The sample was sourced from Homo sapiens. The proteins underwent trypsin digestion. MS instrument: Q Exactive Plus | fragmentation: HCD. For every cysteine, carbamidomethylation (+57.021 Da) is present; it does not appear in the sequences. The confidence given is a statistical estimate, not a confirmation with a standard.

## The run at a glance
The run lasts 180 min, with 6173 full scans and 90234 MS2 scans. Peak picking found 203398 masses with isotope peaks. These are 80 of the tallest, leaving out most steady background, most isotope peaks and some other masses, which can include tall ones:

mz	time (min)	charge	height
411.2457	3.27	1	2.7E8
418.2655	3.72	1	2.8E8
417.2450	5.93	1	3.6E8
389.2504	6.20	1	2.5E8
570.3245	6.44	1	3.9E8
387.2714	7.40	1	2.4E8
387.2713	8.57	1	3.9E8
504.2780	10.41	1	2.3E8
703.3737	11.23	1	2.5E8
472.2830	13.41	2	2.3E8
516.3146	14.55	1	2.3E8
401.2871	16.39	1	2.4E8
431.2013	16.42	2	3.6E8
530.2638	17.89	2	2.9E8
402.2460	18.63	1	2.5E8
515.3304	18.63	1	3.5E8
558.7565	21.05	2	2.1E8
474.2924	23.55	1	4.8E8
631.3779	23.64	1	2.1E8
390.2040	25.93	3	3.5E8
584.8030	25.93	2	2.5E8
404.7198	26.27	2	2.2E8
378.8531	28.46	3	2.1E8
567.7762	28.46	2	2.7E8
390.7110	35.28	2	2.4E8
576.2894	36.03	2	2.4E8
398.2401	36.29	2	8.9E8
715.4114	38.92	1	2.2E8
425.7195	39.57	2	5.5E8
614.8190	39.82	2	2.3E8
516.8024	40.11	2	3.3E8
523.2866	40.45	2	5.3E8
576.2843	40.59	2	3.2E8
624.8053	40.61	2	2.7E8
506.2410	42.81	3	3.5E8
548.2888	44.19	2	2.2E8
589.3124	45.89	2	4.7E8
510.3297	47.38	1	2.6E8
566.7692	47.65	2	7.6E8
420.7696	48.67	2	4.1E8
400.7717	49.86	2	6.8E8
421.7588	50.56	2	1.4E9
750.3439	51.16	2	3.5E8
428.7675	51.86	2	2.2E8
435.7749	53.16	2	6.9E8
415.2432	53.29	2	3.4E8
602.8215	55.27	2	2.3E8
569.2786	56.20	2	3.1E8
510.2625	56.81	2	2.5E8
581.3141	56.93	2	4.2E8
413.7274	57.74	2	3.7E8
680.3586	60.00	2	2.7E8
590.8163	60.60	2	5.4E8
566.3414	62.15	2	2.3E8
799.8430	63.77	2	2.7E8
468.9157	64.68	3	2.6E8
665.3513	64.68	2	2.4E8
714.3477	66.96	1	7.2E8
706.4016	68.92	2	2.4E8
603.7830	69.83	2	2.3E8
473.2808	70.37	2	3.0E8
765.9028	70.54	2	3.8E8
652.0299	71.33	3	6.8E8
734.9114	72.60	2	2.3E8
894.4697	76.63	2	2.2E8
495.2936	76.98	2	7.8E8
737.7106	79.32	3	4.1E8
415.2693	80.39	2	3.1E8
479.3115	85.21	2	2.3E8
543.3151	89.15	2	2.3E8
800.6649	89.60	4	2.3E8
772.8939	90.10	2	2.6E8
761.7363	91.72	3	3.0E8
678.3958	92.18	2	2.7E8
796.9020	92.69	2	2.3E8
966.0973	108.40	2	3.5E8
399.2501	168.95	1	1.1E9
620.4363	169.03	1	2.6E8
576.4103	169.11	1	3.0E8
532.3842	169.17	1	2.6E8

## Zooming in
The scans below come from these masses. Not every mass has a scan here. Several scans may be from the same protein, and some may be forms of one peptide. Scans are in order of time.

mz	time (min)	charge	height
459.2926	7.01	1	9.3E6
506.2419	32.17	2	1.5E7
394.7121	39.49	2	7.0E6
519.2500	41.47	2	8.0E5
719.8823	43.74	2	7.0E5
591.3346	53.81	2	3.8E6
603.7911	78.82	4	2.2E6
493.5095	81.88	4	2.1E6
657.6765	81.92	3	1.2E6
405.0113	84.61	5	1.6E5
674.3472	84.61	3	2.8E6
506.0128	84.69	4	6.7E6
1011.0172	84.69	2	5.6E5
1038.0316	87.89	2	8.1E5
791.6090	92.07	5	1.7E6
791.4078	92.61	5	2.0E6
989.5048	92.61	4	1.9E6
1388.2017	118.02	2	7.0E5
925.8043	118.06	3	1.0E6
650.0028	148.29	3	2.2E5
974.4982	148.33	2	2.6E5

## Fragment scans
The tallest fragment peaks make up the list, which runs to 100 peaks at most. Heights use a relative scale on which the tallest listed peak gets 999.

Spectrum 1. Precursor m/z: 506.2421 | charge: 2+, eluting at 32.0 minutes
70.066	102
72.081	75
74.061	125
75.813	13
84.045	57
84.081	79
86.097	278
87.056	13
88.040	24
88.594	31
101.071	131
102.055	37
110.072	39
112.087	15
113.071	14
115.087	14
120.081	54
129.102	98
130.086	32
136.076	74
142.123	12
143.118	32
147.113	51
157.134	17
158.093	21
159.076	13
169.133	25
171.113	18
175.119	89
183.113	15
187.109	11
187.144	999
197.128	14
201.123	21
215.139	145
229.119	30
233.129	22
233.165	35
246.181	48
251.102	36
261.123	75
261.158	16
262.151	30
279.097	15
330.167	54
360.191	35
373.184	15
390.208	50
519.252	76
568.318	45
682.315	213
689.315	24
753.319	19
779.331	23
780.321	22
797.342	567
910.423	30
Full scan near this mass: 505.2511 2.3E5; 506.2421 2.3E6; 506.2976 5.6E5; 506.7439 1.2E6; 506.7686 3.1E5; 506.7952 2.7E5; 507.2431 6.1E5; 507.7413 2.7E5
Interpretation: TLDYEQSR - 99%
Peak identities: 175.119: y1 | 262.151: y2 | 390.208: y3 | 519.252: y4 | 682.315: y5 | 797.342: y6 | 910.423: y7 | 215.139: b2 | 330.167: b3 | 158.093: y1-NH3 | 373.184: y3-NH3 | 779.331: y6-H2O | 780.321: y6-NH3 | 197.128: b2-H2O | 74.061: a1 | 187.144: a2 | 201.123: internal-LD-CO | 229.119: internal-LD | 251.102: internal-DY-CO | 279.097: internal-DY | 84.045: immonium E-H2O | 86.097: immonium L/I | 88.040: immonium D | 101.071: immonium Q | 102.055: immonium E | 112.087: immonium R-NH3 | 136.076: immonium Y

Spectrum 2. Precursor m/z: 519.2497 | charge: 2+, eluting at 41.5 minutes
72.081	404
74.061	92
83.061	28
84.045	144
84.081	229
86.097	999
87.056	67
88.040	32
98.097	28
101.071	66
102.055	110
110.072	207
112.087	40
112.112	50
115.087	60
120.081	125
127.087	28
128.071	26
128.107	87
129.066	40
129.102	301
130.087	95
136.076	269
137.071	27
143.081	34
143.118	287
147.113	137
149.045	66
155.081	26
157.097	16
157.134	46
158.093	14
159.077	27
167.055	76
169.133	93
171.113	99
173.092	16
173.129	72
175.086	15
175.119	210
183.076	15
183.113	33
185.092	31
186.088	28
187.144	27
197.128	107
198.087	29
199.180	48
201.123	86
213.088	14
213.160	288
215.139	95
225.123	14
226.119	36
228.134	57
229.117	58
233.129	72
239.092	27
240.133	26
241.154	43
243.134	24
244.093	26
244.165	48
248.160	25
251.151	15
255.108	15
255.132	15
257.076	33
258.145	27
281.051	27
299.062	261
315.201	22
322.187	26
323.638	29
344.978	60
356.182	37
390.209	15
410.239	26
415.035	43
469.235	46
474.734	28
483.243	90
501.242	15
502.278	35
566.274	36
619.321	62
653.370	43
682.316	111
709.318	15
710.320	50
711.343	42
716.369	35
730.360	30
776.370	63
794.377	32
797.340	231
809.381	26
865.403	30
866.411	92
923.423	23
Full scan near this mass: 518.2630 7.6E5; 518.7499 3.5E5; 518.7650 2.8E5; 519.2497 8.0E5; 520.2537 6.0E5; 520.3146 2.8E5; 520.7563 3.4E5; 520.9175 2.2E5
Interpretation: (+26.02)-TLDYEQSR - 35%
Peak identities: 175.119: y1 | 390.209: y3 | 682.316: y5 | 797.340: y6 | 128.071: b1 | 241.154: b2 | 356.182: b3 | 158.093: y1-NH3 | 501.242: y4-H2O | 213.160: a2 | 74.061: immonium T | 84.045: immonium E-H2O | 86.097: immonium L/I | 88.040: immonium D | 101.071: immonium Q | 102.055: immonium E | 112.087: immonium R-NH3 | 136.076: immonium Y

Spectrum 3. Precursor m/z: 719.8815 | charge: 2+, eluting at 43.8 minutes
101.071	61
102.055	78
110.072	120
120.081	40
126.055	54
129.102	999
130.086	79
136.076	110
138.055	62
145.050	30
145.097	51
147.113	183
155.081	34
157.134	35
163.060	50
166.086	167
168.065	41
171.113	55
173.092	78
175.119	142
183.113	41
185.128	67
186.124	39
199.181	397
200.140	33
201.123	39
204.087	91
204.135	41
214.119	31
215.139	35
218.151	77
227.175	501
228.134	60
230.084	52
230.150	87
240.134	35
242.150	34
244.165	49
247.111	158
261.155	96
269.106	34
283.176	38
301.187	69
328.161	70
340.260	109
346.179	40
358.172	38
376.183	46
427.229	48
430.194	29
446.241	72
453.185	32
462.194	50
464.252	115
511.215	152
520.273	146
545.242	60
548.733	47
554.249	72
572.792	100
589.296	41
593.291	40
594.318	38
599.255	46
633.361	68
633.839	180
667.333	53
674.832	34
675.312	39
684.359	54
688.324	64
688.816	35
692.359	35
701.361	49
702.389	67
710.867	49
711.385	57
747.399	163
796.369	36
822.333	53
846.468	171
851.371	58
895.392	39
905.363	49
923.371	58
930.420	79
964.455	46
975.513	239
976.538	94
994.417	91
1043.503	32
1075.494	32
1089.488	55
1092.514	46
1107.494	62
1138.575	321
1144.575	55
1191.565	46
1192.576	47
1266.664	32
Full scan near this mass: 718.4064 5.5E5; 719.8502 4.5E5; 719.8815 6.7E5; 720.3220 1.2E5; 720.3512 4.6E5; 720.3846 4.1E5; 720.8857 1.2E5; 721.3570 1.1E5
Interpretation: ATKYEVNIGSSAAK - 99%
Peak identities: 147.113: y1 | 218.151: y2 | 520.273: y6 | 633.361: y7 | 747.399: y8 | 846.468: y9 | 975.513: y10 | 1138.575: y11 | 1266.664: y12 | 633.839: y12++ | 684.359: y13++ | 173.092: b2 | 301.187: b3 | 464.252: b4 | 593.291: b5 | 692.359: b6 | 129.102: y1-H2O | 130.086: y1-NH3 | 200.140: y2-H2O | 201.123: y2-NH3 | 155.081: b2-H2O | 283.176: b3-H2O | 446.241: b4-H2O | 145.097: a2 | 710.867: p-H2O++ | 102.055: immonium E | 136.076: immonium Y

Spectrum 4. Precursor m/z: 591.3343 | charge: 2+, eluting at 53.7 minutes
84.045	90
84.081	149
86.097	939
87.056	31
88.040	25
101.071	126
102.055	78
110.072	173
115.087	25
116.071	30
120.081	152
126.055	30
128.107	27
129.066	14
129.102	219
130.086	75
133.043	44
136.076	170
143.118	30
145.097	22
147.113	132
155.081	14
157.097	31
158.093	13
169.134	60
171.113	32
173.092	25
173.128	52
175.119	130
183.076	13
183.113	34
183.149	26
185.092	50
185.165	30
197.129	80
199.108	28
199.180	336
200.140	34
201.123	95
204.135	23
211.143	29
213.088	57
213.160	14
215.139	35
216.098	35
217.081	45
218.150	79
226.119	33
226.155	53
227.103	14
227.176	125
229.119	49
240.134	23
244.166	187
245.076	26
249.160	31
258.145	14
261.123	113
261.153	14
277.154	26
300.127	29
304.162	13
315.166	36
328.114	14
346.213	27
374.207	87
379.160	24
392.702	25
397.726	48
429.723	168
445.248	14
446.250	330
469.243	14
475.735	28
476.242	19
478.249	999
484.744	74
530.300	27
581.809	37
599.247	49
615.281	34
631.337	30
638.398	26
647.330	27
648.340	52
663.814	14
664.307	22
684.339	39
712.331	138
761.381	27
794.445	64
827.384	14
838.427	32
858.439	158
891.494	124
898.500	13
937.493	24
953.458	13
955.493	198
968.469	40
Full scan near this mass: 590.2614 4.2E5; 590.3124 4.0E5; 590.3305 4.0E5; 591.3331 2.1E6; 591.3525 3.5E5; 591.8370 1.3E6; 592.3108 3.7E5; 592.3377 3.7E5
Interpretation: ILPPEM(+15.99)QLPK - 95%
Peak identities: 147.113: y1 | 244.166: y2 | 761.381: y6 | 858.439: y7 | 429.723: y7++ | 955.493: y8 | 478.249: y8++ | 227.176: b2 | 129.102: y1-H2O | 130.086: y1-NH3 | 226.155: y2-H2O | 794.445: y7-CH4SO | 397.726: y7-CH4SO++ | 891.494: y8-CH4SO | 446.250: y8-CH4SO++ | 469.243: y8-H2O++ | 199.180: a2 | 183.149: internal-LP-CO | 199.108: internal-PE-CO | 211.143: internal-LP | 227.103: internal-PE | 599.247: internal-PPEM(+15.99)Q | 615.281: internal-PEM(+15.99)QL | 712.331: internal-PPEM(+15.99)QL | 84.045: immonium E-H2O | 84.081: immonium K-NH3 | 86.097: immonium L/I | 101.071: immonium Q | 102.055: immonium E

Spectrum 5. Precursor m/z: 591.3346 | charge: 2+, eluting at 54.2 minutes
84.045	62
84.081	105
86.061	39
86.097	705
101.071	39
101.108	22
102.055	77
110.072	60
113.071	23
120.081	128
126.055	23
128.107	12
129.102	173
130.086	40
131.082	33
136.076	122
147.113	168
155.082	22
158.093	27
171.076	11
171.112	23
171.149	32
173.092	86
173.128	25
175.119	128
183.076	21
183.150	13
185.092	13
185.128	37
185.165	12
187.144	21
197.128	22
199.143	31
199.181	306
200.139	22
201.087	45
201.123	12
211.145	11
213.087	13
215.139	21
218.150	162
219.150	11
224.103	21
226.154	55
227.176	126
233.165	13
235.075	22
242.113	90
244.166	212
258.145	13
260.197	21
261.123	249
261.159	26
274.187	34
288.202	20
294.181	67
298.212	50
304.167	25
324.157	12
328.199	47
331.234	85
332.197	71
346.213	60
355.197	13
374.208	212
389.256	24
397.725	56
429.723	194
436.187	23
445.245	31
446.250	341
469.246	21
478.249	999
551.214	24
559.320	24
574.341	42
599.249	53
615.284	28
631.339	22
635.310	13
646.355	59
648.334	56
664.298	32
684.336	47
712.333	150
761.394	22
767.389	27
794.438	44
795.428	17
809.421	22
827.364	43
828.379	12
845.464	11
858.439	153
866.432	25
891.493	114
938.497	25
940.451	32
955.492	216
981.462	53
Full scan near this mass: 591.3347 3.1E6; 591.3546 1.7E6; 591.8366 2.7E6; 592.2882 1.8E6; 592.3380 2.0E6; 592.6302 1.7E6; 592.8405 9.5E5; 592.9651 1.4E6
The same precursor as scan 4. The peaks in common include scan 4's b2, y1, y2, y7, y7++, y8 and y8++.
Interpretation: ILPPEM(+15.99)QLPK - 95%
Peak identities: 147.113: y1 | 244.166: y2 | 858.439: y7 | 429.723: y7++ | 955.492: y8 | 478.249: y8++ | 227.176: b2 | 938.497: b8 | 129.102: y1-H2O | 130.086: y1-NH3 | 226.154: y2-H2O | 794.438: y7-CH4SO | 397.725: y7-CH4SO++ | 891.493: y8-CH4SO | 446.250: y8-CH4SO++ | 469.246: y8-H2O++ | 199.181: a2 | 183.150: internal-LP-CO | 211.145: internal-LP | 324.157: internal-PPE | 599.249: internal-PPEM(+15.99)Q | 615.284: internal-PEM(+15.99)QL | 712.333: internal-PPEM(+15.99)QL | 84.045: immonium E-H2O | 84.081: immonium K-NH3 | 86.097: immonium L/I | 101.071: immonium Q | 101.108: immonium K | 102.055: immonium E

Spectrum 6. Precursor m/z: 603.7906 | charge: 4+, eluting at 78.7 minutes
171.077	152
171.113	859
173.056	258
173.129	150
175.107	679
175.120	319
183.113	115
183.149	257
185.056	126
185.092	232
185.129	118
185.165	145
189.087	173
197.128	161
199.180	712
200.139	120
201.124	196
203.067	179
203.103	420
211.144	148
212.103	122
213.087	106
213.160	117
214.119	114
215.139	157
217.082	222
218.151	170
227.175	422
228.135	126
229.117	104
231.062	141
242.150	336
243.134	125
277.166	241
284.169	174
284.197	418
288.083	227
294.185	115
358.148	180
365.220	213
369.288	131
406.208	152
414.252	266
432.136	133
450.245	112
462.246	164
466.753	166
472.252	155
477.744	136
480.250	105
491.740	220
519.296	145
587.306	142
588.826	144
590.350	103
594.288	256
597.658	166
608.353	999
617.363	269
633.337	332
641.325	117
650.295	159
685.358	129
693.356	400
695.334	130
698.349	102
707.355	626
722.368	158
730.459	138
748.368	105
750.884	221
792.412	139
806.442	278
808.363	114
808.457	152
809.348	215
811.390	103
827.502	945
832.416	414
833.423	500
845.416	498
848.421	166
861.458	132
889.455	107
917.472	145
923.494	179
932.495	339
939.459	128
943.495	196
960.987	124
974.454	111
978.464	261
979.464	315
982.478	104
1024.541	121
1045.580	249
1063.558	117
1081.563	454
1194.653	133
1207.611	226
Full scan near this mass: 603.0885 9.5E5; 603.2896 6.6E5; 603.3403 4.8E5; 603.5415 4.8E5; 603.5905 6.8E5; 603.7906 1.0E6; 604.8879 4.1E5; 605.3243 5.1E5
Interpretation: TTDGDSGIYGHVTYHIVNDFAK via the M+2 peak - 99%
Peak identities: 218.151: y2 | 365.220: y3 | 183.113: y3++ | 480.250: y4 | 594.288: y5 | 693.356: y6 | 806.442: y7 | 943.495: y8 | 472.252: y8++ | 1207.611: y10 | 722.368: y12++ | 750.884: y13++ | 832.416: y14++ | 917.472: y16++ | 960.987: y17++ | 698.349: y19+++ | 203.103: b2 | 200.139: y2-H2O | 201.124: y2-NH3 | 185.092: b2-H2O | 175.107: a2 | 288.083: internal-DGD | 358.148: internal-YGH

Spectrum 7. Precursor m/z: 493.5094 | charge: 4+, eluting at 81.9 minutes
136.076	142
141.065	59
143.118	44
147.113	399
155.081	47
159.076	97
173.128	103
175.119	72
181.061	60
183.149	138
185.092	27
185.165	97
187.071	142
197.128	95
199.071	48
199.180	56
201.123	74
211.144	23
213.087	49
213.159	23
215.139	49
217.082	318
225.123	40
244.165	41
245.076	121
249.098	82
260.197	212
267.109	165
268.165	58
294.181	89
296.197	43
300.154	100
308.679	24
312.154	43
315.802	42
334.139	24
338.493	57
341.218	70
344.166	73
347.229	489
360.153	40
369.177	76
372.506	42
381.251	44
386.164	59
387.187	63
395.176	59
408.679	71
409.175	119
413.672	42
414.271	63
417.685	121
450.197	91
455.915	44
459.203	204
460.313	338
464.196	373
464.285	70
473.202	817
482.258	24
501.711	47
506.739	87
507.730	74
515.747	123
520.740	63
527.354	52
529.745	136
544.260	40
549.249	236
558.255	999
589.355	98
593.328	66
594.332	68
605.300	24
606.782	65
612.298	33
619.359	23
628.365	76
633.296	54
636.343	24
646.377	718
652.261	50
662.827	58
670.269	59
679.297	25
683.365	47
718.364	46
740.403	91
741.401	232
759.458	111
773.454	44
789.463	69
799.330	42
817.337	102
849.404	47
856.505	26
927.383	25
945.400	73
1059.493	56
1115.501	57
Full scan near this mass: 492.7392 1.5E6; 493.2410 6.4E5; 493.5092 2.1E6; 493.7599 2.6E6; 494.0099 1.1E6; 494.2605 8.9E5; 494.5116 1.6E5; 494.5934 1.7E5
Interpretation: EHHEHFQIGPLGEISLK - 99%
Peak identities: 147.113: y1 | 260.197: y2 | 347.229: y3 | 460.313: y4 | 589.355: y5 | 646.377: y6 | 759.458: y7 | 267.109: b2 | 670.269: b5 | 817.337: b6 | 409.175: b6++ | 945.400: b7 | 473.202: b7++ | 315.802: b7+++ | 529.745: b8++ | 1115.501: b9 | 558.255: b9++ | 372.506: b9+++ | 606.782: b10++ | 628.365: y6-H2O | 249.098: b2-H2O | 652.261: b5-H2O | 799.330: b6-H2O | 927.383: b7-H2O | 464.196: b7-H2O++ | 520.740: b8-H2O++ | 549.249: b9-H2O++ | 155.081: internal-GP | 159.076: internal-GE-CO | 173.128: internal-IS-CO | 183.149: internal-PL-CO | 187.071: internal-GE | 201.123: internal-IS | 211.144: internal-PL | 268.165: internal-IGP | 300.154: internal-LGE | 381.251: internal-IGPL | 387.187: internal-GEIS

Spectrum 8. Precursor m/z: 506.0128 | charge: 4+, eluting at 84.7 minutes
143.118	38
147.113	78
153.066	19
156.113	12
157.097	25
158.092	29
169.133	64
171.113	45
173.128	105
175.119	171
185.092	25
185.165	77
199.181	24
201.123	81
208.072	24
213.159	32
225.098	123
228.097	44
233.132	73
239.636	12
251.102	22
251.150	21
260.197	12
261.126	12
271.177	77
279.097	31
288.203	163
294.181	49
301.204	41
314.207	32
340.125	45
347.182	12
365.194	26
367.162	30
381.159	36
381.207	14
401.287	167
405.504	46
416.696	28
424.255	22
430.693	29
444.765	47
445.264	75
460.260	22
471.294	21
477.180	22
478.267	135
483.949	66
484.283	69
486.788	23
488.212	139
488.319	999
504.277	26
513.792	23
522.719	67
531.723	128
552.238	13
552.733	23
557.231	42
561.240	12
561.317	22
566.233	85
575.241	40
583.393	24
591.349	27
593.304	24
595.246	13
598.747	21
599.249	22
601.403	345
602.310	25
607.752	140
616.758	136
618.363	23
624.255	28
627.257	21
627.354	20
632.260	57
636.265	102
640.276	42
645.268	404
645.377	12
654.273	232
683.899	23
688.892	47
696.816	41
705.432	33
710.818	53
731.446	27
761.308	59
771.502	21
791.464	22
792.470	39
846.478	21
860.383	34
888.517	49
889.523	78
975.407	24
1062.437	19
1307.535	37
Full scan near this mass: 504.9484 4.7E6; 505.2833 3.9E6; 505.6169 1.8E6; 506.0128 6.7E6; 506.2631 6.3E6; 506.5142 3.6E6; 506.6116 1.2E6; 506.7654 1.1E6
Interpretation: SHDHFHVDSSTGLISLLR - 99%
Peak identities: 175.119: y1 | 288.203: y2 | 401.287: y3 | 488.319: y4 | 601.403: y5 | 301.204: y5++ | 771.502: y7 | 225.098: b2 | 340.125: b3 | 477.180: b4 | 624.255: b5 | 761.308: b6 | 381.159: b6++ | 860.383: b7 | 430.693: b7++ | 975.407: b8 | 488.212: b8++ | 1062.437: b9 | 531.723: b9++ | 575.241: b10++ | 1307.535: b12 | 654.273: b12++ | 710.818: b13++ | 158.092: y1-NH3 | 271.177: y2-NH3 | 471.294: y4-NH3 | 583.393: y5-H2O | 522.719: b9-H2O++ | 566.233: b10-H2O++ | 616.758: b11-H2O++ | 645.268: b12-H2O++ | 143.118: internal-GL-CO | 171.113: internal-GL | 173.128: internal-IS-CO | 201.123: internal-IS | 314.207: internal-LIS
Likely interfering peptide: M(+15.99)LNIHPSLLPSFK (3+), giving 147.113: y1 | 261.126: b2 | 294.181: y2 | 478.267: y4 | 591.349: y5 | 791.464: y7 | 888.517: y8

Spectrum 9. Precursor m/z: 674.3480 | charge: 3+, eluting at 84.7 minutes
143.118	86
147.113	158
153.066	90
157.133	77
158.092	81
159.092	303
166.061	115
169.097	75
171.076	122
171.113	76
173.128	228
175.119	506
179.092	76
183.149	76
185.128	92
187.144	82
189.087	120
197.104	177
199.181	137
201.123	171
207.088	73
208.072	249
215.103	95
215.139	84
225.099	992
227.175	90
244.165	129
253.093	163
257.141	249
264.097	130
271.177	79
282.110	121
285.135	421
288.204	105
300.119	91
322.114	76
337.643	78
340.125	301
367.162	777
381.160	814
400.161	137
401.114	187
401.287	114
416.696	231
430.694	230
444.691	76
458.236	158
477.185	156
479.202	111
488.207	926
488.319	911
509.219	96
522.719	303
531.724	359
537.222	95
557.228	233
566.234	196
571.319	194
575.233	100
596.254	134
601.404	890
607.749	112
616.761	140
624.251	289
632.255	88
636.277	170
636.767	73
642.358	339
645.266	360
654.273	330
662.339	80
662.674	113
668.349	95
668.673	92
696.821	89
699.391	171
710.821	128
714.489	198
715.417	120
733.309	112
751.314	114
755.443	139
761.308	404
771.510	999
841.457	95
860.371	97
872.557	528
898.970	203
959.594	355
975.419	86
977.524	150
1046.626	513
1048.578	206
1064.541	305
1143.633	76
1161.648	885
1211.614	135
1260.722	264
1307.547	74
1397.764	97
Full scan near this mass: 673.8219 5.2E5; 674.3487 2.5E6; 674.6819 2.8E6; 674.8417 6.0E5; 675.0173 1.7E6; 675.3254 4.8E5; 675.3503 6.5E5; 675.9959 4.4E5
Same neutral mass as scan 8, at another charge and at about the same time. Recurring here: scan 8's b12++, b13++, y1, y2, y3, y4, y5 and y7.
Interpretation: SHDHFHVDSSTGLISLLR - 99%
Peak identities: 175.119: y1 | 288.204: y2 | 401.287: y3 | 488.319: y4 | 601.404: y5 | 714.489: y6 | 771.510: y7 | 872.557: y8 | 959.594: y9 | 1046.626: y10 | 1161.648: y11 | 1260.722: y12 | 1397.764: y13 | 699.391: y13++ | 841.457: y15++ | 898.970: y16++ | 225.099: b2 | 340.125: b3 | 477.185: b4 | 624.251: b5 | 761.308: b6 | 381.160: b6++ | 860.371: b7 | 430.694: b7++ | 488.207: b8++ | 531.724: b9++ | 575.233: b10++ | 1307.547: b12 | 654.273: b12++ | 710.821: b13++ | 158.092: y1-NH3 | 271.177: y2-NH3 | 1143.633: y11-H2O | 207.088: b2-H2O | 322.114: b3-H2O | 479.202: b8-H2O++ | 522.719: b9-H2O++ | 566.234: b10-H2O++ | 616.761: b11-H2O++ | 645.266: b12-H2O++ | 197.104: a2 | 596.254: a5 | 668.349: p-H2O+++ | 668.673: p-NH3+++ | 143.118: internal-GL-CO | 171.076: internal-ST-H2O | 171.113: internal-GL | 173.128: internal-IS-CO | 189.087: internal-ST | 199.181: internal-LI-CO | 201.123: internal-IS | 215.103: internal-VD | 227.175: internal-LI | 253.093: internal-HD | 257.141: internal-HF-CO | 285.135: internal-HF | 400.161: internal-DHF | 537.222: internal-HDHF

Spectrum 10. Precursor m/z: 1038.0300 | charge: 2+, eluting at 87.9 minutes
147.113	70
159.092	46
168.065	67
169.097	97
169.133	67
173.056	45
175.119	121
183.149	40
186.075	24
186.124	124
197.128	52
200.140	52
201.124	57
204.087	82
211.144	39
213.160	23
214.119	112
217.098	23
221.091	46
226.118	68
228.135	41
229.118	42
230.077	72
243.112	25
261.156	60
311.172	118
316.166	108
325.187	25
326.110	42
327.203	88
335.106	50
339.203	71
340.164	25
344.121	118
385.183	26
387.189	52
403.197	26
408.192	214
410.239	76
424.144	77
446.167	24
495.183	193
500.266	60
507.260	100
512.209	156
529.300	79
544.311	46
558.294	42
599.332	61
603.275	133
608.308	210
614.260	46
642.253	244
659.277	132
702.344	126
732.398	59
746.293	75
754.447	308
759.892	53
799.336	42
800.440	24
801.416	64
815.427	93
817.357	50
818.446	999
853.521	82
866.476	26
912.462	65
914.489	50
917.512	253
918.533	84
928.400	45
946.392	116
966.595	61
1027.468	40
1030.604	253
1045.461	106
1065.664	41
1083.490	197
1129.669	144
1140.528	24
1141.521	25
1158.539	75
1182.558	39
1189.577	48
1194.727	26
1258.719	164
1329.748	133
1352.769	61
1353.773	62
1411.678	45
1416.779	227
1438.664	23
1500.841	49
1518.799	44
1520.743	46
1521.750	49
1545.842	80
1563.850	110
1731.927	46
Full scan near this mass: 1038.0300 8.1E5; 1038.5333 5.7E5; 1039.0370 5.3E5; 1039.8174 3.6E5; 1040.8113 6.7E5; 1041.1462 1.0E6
Interpretation: DGGNPAFSAEVIVPITVM(+15.99)NK - 99%
Peak identities: 147.113: y1 | 261.156: y2 | 408.192: y3 | 507.260: y4 | 608.308: y5 | 818.446: y7 | 917.512: y8 | 1030.604: y9 | 1129.669: y10 | 1258.719: y11 | 1329.748: y12 | 1416.779: y13 | 1563.850: y14 | 1731.927: y16 | 866.476: y16++ | 173.056: b2 | 230.077: b3 | 344.121: b4 | 512.209: b6 | 659.277: b7 | 817.357: b9 | 946.392: b10 | 1045.461: b11 | 1158.539: b12 | 544.311: y5-CH4SO | 754.447: y7-CH4SO | 800.440: y7-H2O | 801.416: y7-NH3 | 853.521: y8-CH4SO | 966.595: y9-CH4SO | 1065.664: y10-CH4SO | 1545.842: y14-H2O | 914.489: y17-H2O++ | 326.110: b4-H2O | 424.144: b5-NH3 | 495.183: b6-NH3 | 642.253: b7-NH3 | 799.336: b9-H2O | 1140.528: b12-H2O | 1141.521: b12-NH3 | 169.097: internal-PA | 169.133: internal-VP-CO | 183.149: internal-PI-CO | 197.128: internal-VP | 201.124: internal-TV | 211.144: internal-PI | 213.160: internal-VI | 229.118: internal-EV | 316.166: internal-PAF | 340.164: internal-GNPA | 387.189: internal-SAEV | 403.197: internal-PAFS | 558.294: internal-PITVM(+15.99) | 603.275: internal-PAFSAE

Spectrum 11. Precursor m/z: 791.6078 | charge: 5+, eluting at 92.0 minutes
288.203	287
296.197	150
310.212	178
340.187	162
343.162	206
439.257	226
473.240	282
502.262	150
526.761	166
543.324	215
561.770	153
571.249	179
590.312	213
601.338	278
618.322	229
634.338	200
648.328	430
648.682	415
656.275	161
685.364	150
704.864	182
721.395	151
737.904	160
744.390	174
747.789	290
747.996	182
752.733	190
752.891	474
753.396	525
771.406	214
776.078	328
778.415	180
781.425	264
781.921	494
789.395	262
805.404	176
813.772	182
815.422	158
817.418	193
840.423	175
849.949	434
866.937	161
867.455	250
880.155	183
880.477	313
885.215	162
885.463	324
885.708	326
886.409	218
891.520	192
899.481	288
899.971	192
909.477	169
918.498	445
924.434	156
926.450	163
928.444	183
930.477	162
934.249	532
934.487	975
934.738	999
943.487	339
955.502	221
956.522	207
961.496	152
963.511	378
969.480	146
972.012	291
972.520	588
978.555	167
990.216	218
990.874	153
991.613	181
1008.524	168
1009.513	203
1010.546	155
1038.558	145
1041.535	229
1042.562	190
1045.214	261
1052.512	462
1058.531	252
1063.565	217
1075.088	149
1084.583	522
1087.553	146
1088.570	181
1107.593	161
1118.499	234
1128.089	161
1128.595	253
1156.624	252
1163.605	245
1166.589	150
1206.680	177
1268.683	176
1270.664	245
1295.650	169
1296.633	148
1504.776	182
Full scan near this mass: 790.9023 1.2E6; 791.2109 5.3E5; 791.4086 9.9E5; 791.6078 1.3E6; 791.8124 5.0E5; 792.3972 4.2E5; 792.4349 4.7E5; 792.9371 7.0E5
Interpretation: AM(+15.99)PVFEKPFYSAEIAESIQVHSPVVHVQANSPEGLK via the M+2 peak - 99%
Peak identities: 543.324: y5 | 744.390: y7 | 815.422: y8 | 943.487: y9 | 1042.562: y10 | 590.312: y11++ | 737.904: y14++ | 781.425: y15++ | 849.949: y16++ | 899.481: y17++ | 963.511: y18++ | 1063.565: y20++ | 1128.089: y21++ | 1163.605: y22++ | 776.078: y22+++ | 813.772: y23+++ | 880.477: y25+++ | 909.477: y26+++ | 1045.214: y29+++ | 926.450: y9-NH3 | 840.423: b15-H2O++ | 296.197: internal-PVV | 473.240: internal-PVFE | 601.338: internal-PVFEK | 781.921: y15++ iso1 | 1128.595: y21++ iso1

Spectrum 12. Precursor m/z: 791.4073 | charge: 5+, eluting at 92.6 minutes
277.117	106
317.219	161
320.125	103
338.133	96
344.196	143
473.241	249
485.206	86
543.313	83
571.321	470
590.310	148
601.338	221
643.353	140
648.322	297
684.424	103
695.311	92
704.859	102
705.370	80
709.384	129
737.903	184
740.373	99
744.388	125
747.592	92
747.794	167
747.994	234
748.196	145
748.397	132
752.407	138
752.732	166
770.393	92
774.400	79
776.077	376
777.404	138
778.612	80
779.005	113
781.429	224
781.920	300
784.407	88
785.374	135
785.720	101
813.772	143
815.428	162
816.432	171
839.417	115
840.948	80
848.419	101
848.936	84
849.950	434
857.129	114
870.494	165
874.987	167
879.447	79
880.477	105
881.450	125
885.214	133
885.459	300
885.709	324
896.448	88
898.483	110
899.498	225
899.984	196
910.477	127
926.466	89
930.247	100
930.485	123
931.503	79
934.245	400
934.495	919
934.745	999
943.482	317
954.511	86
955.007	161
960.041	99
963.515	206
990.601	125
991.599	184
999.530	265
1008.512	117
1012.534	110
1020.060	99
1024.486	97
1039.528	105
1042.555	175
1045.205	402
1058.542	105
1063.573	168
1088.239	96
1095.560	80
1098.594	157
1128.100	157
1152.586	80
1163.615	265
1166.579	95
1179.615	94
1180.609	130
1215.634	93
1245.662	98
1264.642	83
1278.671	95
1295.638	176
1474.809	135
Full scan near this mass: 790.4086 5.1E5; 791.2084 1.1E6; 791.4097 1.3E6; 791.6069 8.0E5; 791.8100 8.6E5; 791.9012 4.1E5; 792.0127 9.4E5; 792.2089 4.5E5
Interpretation: AM(+15.99)PVFEKPFYSAEIAESIQVHSPVVHVQANSPEGLK via the M+1 peak - 99%
Peak identities: 317.219: y3 | 543.313: y5 | 744.388: y7 | 815.428: y8 | 943.482: y9 | 1042.555: y10 | 1179.615: y11 | 590.310: y11++ | 1278.671: y12 | 1474.809: y14 | 737.903: y14++ | 781.429: y15++ | 849.950: y16++ | 963.515: y18++ | 1020.060: y19++ | 1063.573: y20++ | 709.384: y20+++ | 1128.100: y21++ | 752.407: y21+++ | 1163.615: y22++ | 776.077: y22+++ | 813.772: y23+++ | 1045.205: y29+++ | 747.592: y34^5 | 926.466: y9-NH3 | 840.948: y16-H2O++ | 954.511: y18-H2O++ | 955.007: y18-NH3++ | 999.530: b9-CH4SO | 344.196: internal-PVF | 473.241: internal-PVFE | 601.338: internal-PVFEK | 747.794: y34^5 iso1 | 747.994: y34^5 iso2 | 748.196: y34^5 iso3 | 816.432: y8 iso1 | 1180.609: y11 iso1

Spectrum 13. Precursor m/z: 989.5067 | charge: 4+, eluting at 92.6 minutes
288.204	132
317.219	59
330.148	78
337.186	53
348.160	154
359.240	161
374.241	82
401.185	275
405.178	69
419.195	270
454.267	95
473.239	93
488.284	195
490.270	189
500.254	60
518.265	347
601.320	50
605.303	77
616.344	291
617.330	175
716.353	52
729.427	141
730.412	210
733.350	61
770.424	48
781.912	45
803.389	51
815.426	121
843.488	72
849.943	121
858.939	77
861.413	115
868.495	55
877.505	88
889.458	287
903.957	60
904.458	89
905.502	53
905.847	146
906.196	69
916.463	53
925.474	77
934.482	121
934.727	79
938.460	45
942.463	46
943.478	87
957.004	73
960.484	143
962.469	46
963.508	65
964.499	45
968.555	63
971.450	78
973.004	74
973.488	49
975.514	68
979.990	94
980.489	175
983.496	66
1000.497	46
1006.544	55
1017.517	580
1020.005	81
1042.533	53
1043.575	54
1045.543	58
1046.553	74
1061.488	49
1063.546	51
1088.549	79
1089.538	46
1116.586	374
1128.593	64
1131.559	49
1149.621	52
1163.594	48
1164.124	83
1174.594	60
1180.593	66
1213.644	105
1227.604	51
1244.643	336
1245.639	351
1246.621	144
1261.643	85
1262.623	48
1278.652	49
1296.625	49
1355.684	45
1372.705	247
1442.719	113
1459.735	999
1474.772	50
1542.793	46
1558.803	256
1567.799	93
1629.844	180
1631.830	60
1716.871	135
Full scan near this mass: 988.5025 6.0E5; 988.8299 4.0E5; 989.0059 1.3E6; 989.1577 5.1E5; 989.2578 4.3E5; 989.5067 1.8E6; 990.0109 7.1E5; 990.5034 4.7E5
Interpretation: AM(+15.99)PVFEKPFYSAEIAESIQVHSPVVHVQANSPEGLK via the M+3 peak - 80% / AM(+15.99)PVFEKPFYSAEIAESIQ(+0.98)VHSPVVHVQANSPEGLK via the M+2 peak - 5%
Peak identities (best match): 317.219: y3 | 815.426: y8 | 943.478: y9 | 1042.533: y10 | 1278.652: y12 | 1474.772: y14 | 849.943: y16++ | 963.508: y18++ | 1163.594: y22++ | 916.463: b8 | 1063.546: b9 | 925.474: y9-H2O | 1261.643: y12-NH3 | 1558.803: y29-NH3++

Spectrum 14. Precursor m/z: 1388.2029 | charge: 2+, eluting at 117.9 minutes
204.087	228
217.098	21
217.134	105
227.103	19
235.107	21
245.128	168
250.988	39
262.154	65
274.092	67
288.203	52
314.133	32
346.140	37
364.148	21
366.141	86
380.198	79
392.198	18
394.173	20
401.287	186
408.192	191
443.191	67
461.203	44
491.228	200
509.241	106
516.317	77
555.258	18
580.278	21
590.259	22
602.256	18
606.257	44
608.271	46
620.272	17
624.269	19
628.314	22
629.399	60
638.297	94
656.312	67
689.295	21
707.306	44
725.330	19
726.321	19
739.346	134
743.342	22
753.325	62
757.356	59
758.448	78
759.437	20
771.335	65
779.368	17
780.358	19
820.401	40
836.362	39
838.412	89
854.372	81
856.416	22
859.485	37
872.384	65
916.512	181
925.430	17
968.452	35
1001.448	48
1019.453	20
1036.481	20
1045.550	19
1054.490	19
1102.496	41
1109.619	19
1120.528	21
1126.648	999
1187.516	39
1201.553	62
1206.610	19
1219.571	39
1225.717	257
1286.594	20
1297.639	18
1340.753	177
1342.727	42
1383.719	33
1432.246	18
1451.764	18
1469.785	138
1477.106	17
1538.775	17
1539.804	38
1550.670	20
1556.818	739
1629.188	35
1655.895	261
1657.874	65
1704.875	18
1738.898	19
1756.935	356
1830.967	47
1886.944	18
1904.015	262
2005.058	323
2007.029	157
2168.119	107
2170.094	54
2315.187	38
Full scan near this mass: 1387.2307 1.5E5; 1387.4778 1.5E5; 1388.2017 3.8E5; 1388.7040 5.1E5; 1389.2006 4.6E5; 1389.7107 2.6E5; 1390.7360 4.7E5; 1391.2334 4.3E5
Interpretation: FSEPFYTFTVSEDVPIGTEIDLIR - 99%
Peak identities: 288.203: y2 | 401.287: y3 | 516.317: y4 | 629.399: y5 | 758.448: y6 | 859.485: y7 | 916.512: y8 | 1126.648: y10 | 1225.717: y11 | 1340.753: y12 | 1469.785: y13 | 1556.818: y14 | 1655.895: y15 | 1756.935: y16 | 1904.015: y17 | 2005.058: y18 | 2168.119: y19 | 2315.187: y20 | 1206.610: y21++ | 235.107: b2 | 364.148: b3 | 461.203: b4 | 608.271: b5 | 771.335: b6 | 872.384: b7 | 1019.453: b8 | 1219.571: b10 | 1550.670: b13 | 1109.619: y10-NH3 | 1451.764: y13-H2O | 1539.804: y14-NH3 | 217.098: b2-H2O | 346.140: b3-H2O | 443.191: b4-H2O | 590.259: b5-H2O | 753.325: b6-H2O | 854.372: b7-H2O | 1001.448: b8-H2O | 1102.496: b9-H2O | 1201.553: b10-H2O | 580.278: a5 | 743.342: a6 | 217.134: internal-PF-CO | 227.103: internal-EP | 245.128: internal-PF | 314.133: internal-SEP | 408.192: internal-PFY | 509.241: internal-PFYT | 656.312: internal-PFYTF | 757.356: internal-PFYTFT

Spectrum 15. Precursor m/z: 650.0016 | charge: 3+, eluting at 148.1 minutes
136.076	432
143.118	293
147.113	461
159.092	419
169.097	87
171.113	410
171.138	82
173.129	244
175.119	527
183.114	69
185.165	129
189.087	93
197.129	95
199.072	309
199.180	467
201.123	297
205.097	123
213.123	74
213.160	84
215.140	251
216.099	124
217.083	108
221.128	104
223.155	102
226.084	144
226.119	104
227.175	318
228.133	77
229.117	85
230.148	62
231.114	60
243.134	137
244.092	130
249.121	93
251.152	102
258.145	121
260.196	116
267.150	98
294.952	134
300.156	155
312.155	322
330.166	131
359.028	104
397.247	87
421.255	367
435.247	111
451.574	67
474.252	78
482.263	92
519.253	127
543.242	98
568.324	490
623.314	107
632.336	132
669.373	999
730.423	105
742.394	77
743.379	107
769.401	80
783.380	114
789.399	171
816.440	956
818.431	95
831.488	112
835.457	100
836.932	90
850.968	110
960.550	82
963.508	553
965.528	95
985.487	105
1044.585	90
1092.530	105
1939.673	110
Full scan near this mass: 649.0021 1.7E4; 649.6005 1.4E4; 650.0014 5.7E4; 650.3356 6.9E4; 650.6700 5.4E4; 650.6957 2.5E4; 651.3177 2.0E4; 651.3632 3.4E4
Interpretation: ESLIGLENEFFTFFVR - 99%
Peak identities: 175.119: y1 | 421.255: y3 | 568.324: y4 | 669.373: y5 | 816.440: y6 | 963.508: y7 | 482.263: y7++ | 217.083: b2 | 330.166: b3 | 742.394: b7 | 985.487: b9 | 199.072: b2-H2O | 312.155: b3-H2O | 189.087: a2 | 300.156: internal-GLE

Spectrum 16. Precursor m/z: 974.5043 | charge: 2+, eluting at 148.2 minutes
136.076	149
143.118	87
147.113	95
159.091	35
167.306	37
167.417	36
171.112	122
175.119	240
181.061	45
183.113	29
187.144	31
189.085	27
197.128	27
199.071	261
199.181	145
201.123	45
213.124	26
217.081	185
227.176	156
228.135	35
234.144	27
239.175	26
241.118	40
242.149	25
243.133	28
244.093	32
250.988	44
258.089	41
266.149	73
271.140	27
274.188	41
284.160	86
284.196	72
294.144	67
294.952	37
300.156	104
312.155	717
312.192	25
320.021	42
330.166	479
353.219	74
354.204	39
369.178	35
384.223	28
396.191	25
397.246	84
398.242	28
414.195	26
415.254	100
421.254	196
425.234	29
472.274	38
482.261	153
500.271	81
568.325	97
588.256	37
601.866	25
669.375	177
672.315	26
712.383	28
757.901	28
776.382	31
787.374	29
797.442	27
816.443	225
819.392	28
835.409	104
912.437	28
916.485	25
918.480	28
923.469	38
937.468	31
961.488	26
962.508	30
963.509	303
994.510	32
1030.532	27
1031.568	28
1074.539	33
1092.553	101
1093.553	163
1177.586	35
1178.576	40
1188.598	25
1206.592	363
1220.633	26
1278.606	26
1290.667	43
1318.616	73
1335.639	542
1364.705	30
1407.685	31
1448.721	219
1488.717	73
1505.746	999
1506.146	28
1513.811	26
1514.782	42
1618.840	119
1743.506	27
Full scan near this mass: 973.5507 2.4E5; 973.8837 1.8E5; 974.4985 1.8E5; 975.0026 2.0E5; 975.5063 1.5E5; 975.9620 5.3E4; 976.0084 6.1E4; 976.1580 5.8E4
The same neutral mass as scan 15, at another charge and at about the same time. The peaks in common include that scan's b2, b3, y1, y3, y4, y5, y6 and y7.
Interpretation: ESLIGLENEFFTFFVR - 99%
Peak identities: 175.119: y1 | 274.188: y2 | 421.254: y3 | 568.325: y4 | 669.375: y5 | 816.443: y6 | 963.509: y7 | 1092.553: y8 | 1206.592: y9 | 1335.639: y10 | 1448.721: y11 | 1505.746: y12 | 1618.840: y13 | 217.081: b2 | 330.166: b3 | 500.271: b5 | 1074.539: y8-H2O | 1318.616: y10-NH3 | 1488.717: y12-NH3 | 199.071: b2-H2O | 312.155: b3-H2O | 482.261: b5-H2O | 189.085: a2 | 472.274: a5 | 143.118: internal-IG-CO | 171.112: internal-IG | 183.113: internal-SL-H2O | 199.181: internal-LI-CO | 201.123: internal-SL | 227.176: internal-LI | 243.133: internal-LE | 244.093: internal-EN | 284.196: internal-LIG | 300.156: internal-GLE | 396.191: internal-FFT

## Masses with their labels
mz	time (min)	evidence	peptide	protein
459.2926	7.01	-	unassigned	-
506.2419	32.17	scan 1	TLDYEQSR	FAT1
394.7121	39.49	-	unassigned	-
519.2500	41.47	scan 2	(+26.02)-TLDYEQSR (only a guess)	FAT1, if the peptide is right
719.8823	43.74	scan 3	ATKYEVNIGSSAAK	FAT1
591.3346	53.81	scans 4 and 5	ILPPEM(+15.99)QLPK	FAT1
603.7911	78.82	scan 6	TTDGDSGIYGHVTYHIVNDFAK via the M+2 peak	FAT1
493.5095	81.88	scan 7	EHHEHFQIGPLGEISLK	FAT1
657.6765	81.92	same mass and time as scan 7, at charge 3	EHHEHFQIGPLGEISLK	FAT1
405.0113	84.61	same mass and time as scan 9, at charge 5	SHDHFHVDSSTGLISLLR	FAT1
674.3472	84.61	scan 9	SHDHFHVDSSTGLISLLR	FAT1
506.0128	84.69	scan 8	SHDHFHVDSSTGLISLLR	FAT1
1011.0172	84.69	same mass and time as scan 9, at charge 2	SHDHFHVDSSTGLISLLR	FAT1
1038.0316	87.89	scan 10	DGGNPAFSAEVIVPITVM(+15.99)NK	FAT1
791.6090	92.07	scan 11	AM(+15.99)PVFEKPFYSAEIAESIQVHSPVVHVQANSPEGLK via the M+2 peak	FAT1
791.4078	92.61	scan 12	AM(+15.99)PVFEKPFYSAEIAESIQVHSPVVHVQANSPEGLK via the M+1 peak	FAT1
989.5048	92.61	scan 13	AM(+15.99)PVFEKPFYSAEIAESIQVHSPVVHVQANSPEGLK via the M+3 peak (uncertain)	FAT1
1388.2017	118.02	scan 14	FSEPFYTFTVSEDVPIGTEIDLIR	FAT1
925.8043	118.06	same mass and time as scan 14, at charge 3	FSEPFYTFTVSEDVPIGTEIDLIR	FAT1
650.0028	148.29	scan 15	ESLIGLENEFFTFFVR	FAT1
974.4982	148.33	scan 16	ESLIGLENEFFTFFVR	FAT1

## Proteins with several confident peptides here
- Scans 1, 3, 4, 5, 6, 7, 8, 9, 10, 11, 12, 13, 14, 15 and 16: 10 peptides of Protocadherin Fat 1 (FAT1, Q14517). These scans cover residues 2122-2138, 2158-2213, 2329-2354, 2516-2537, 2598-2611, 2659-2674 and 2693-2726 of its 4588 residues. Scan 2 may belong here too.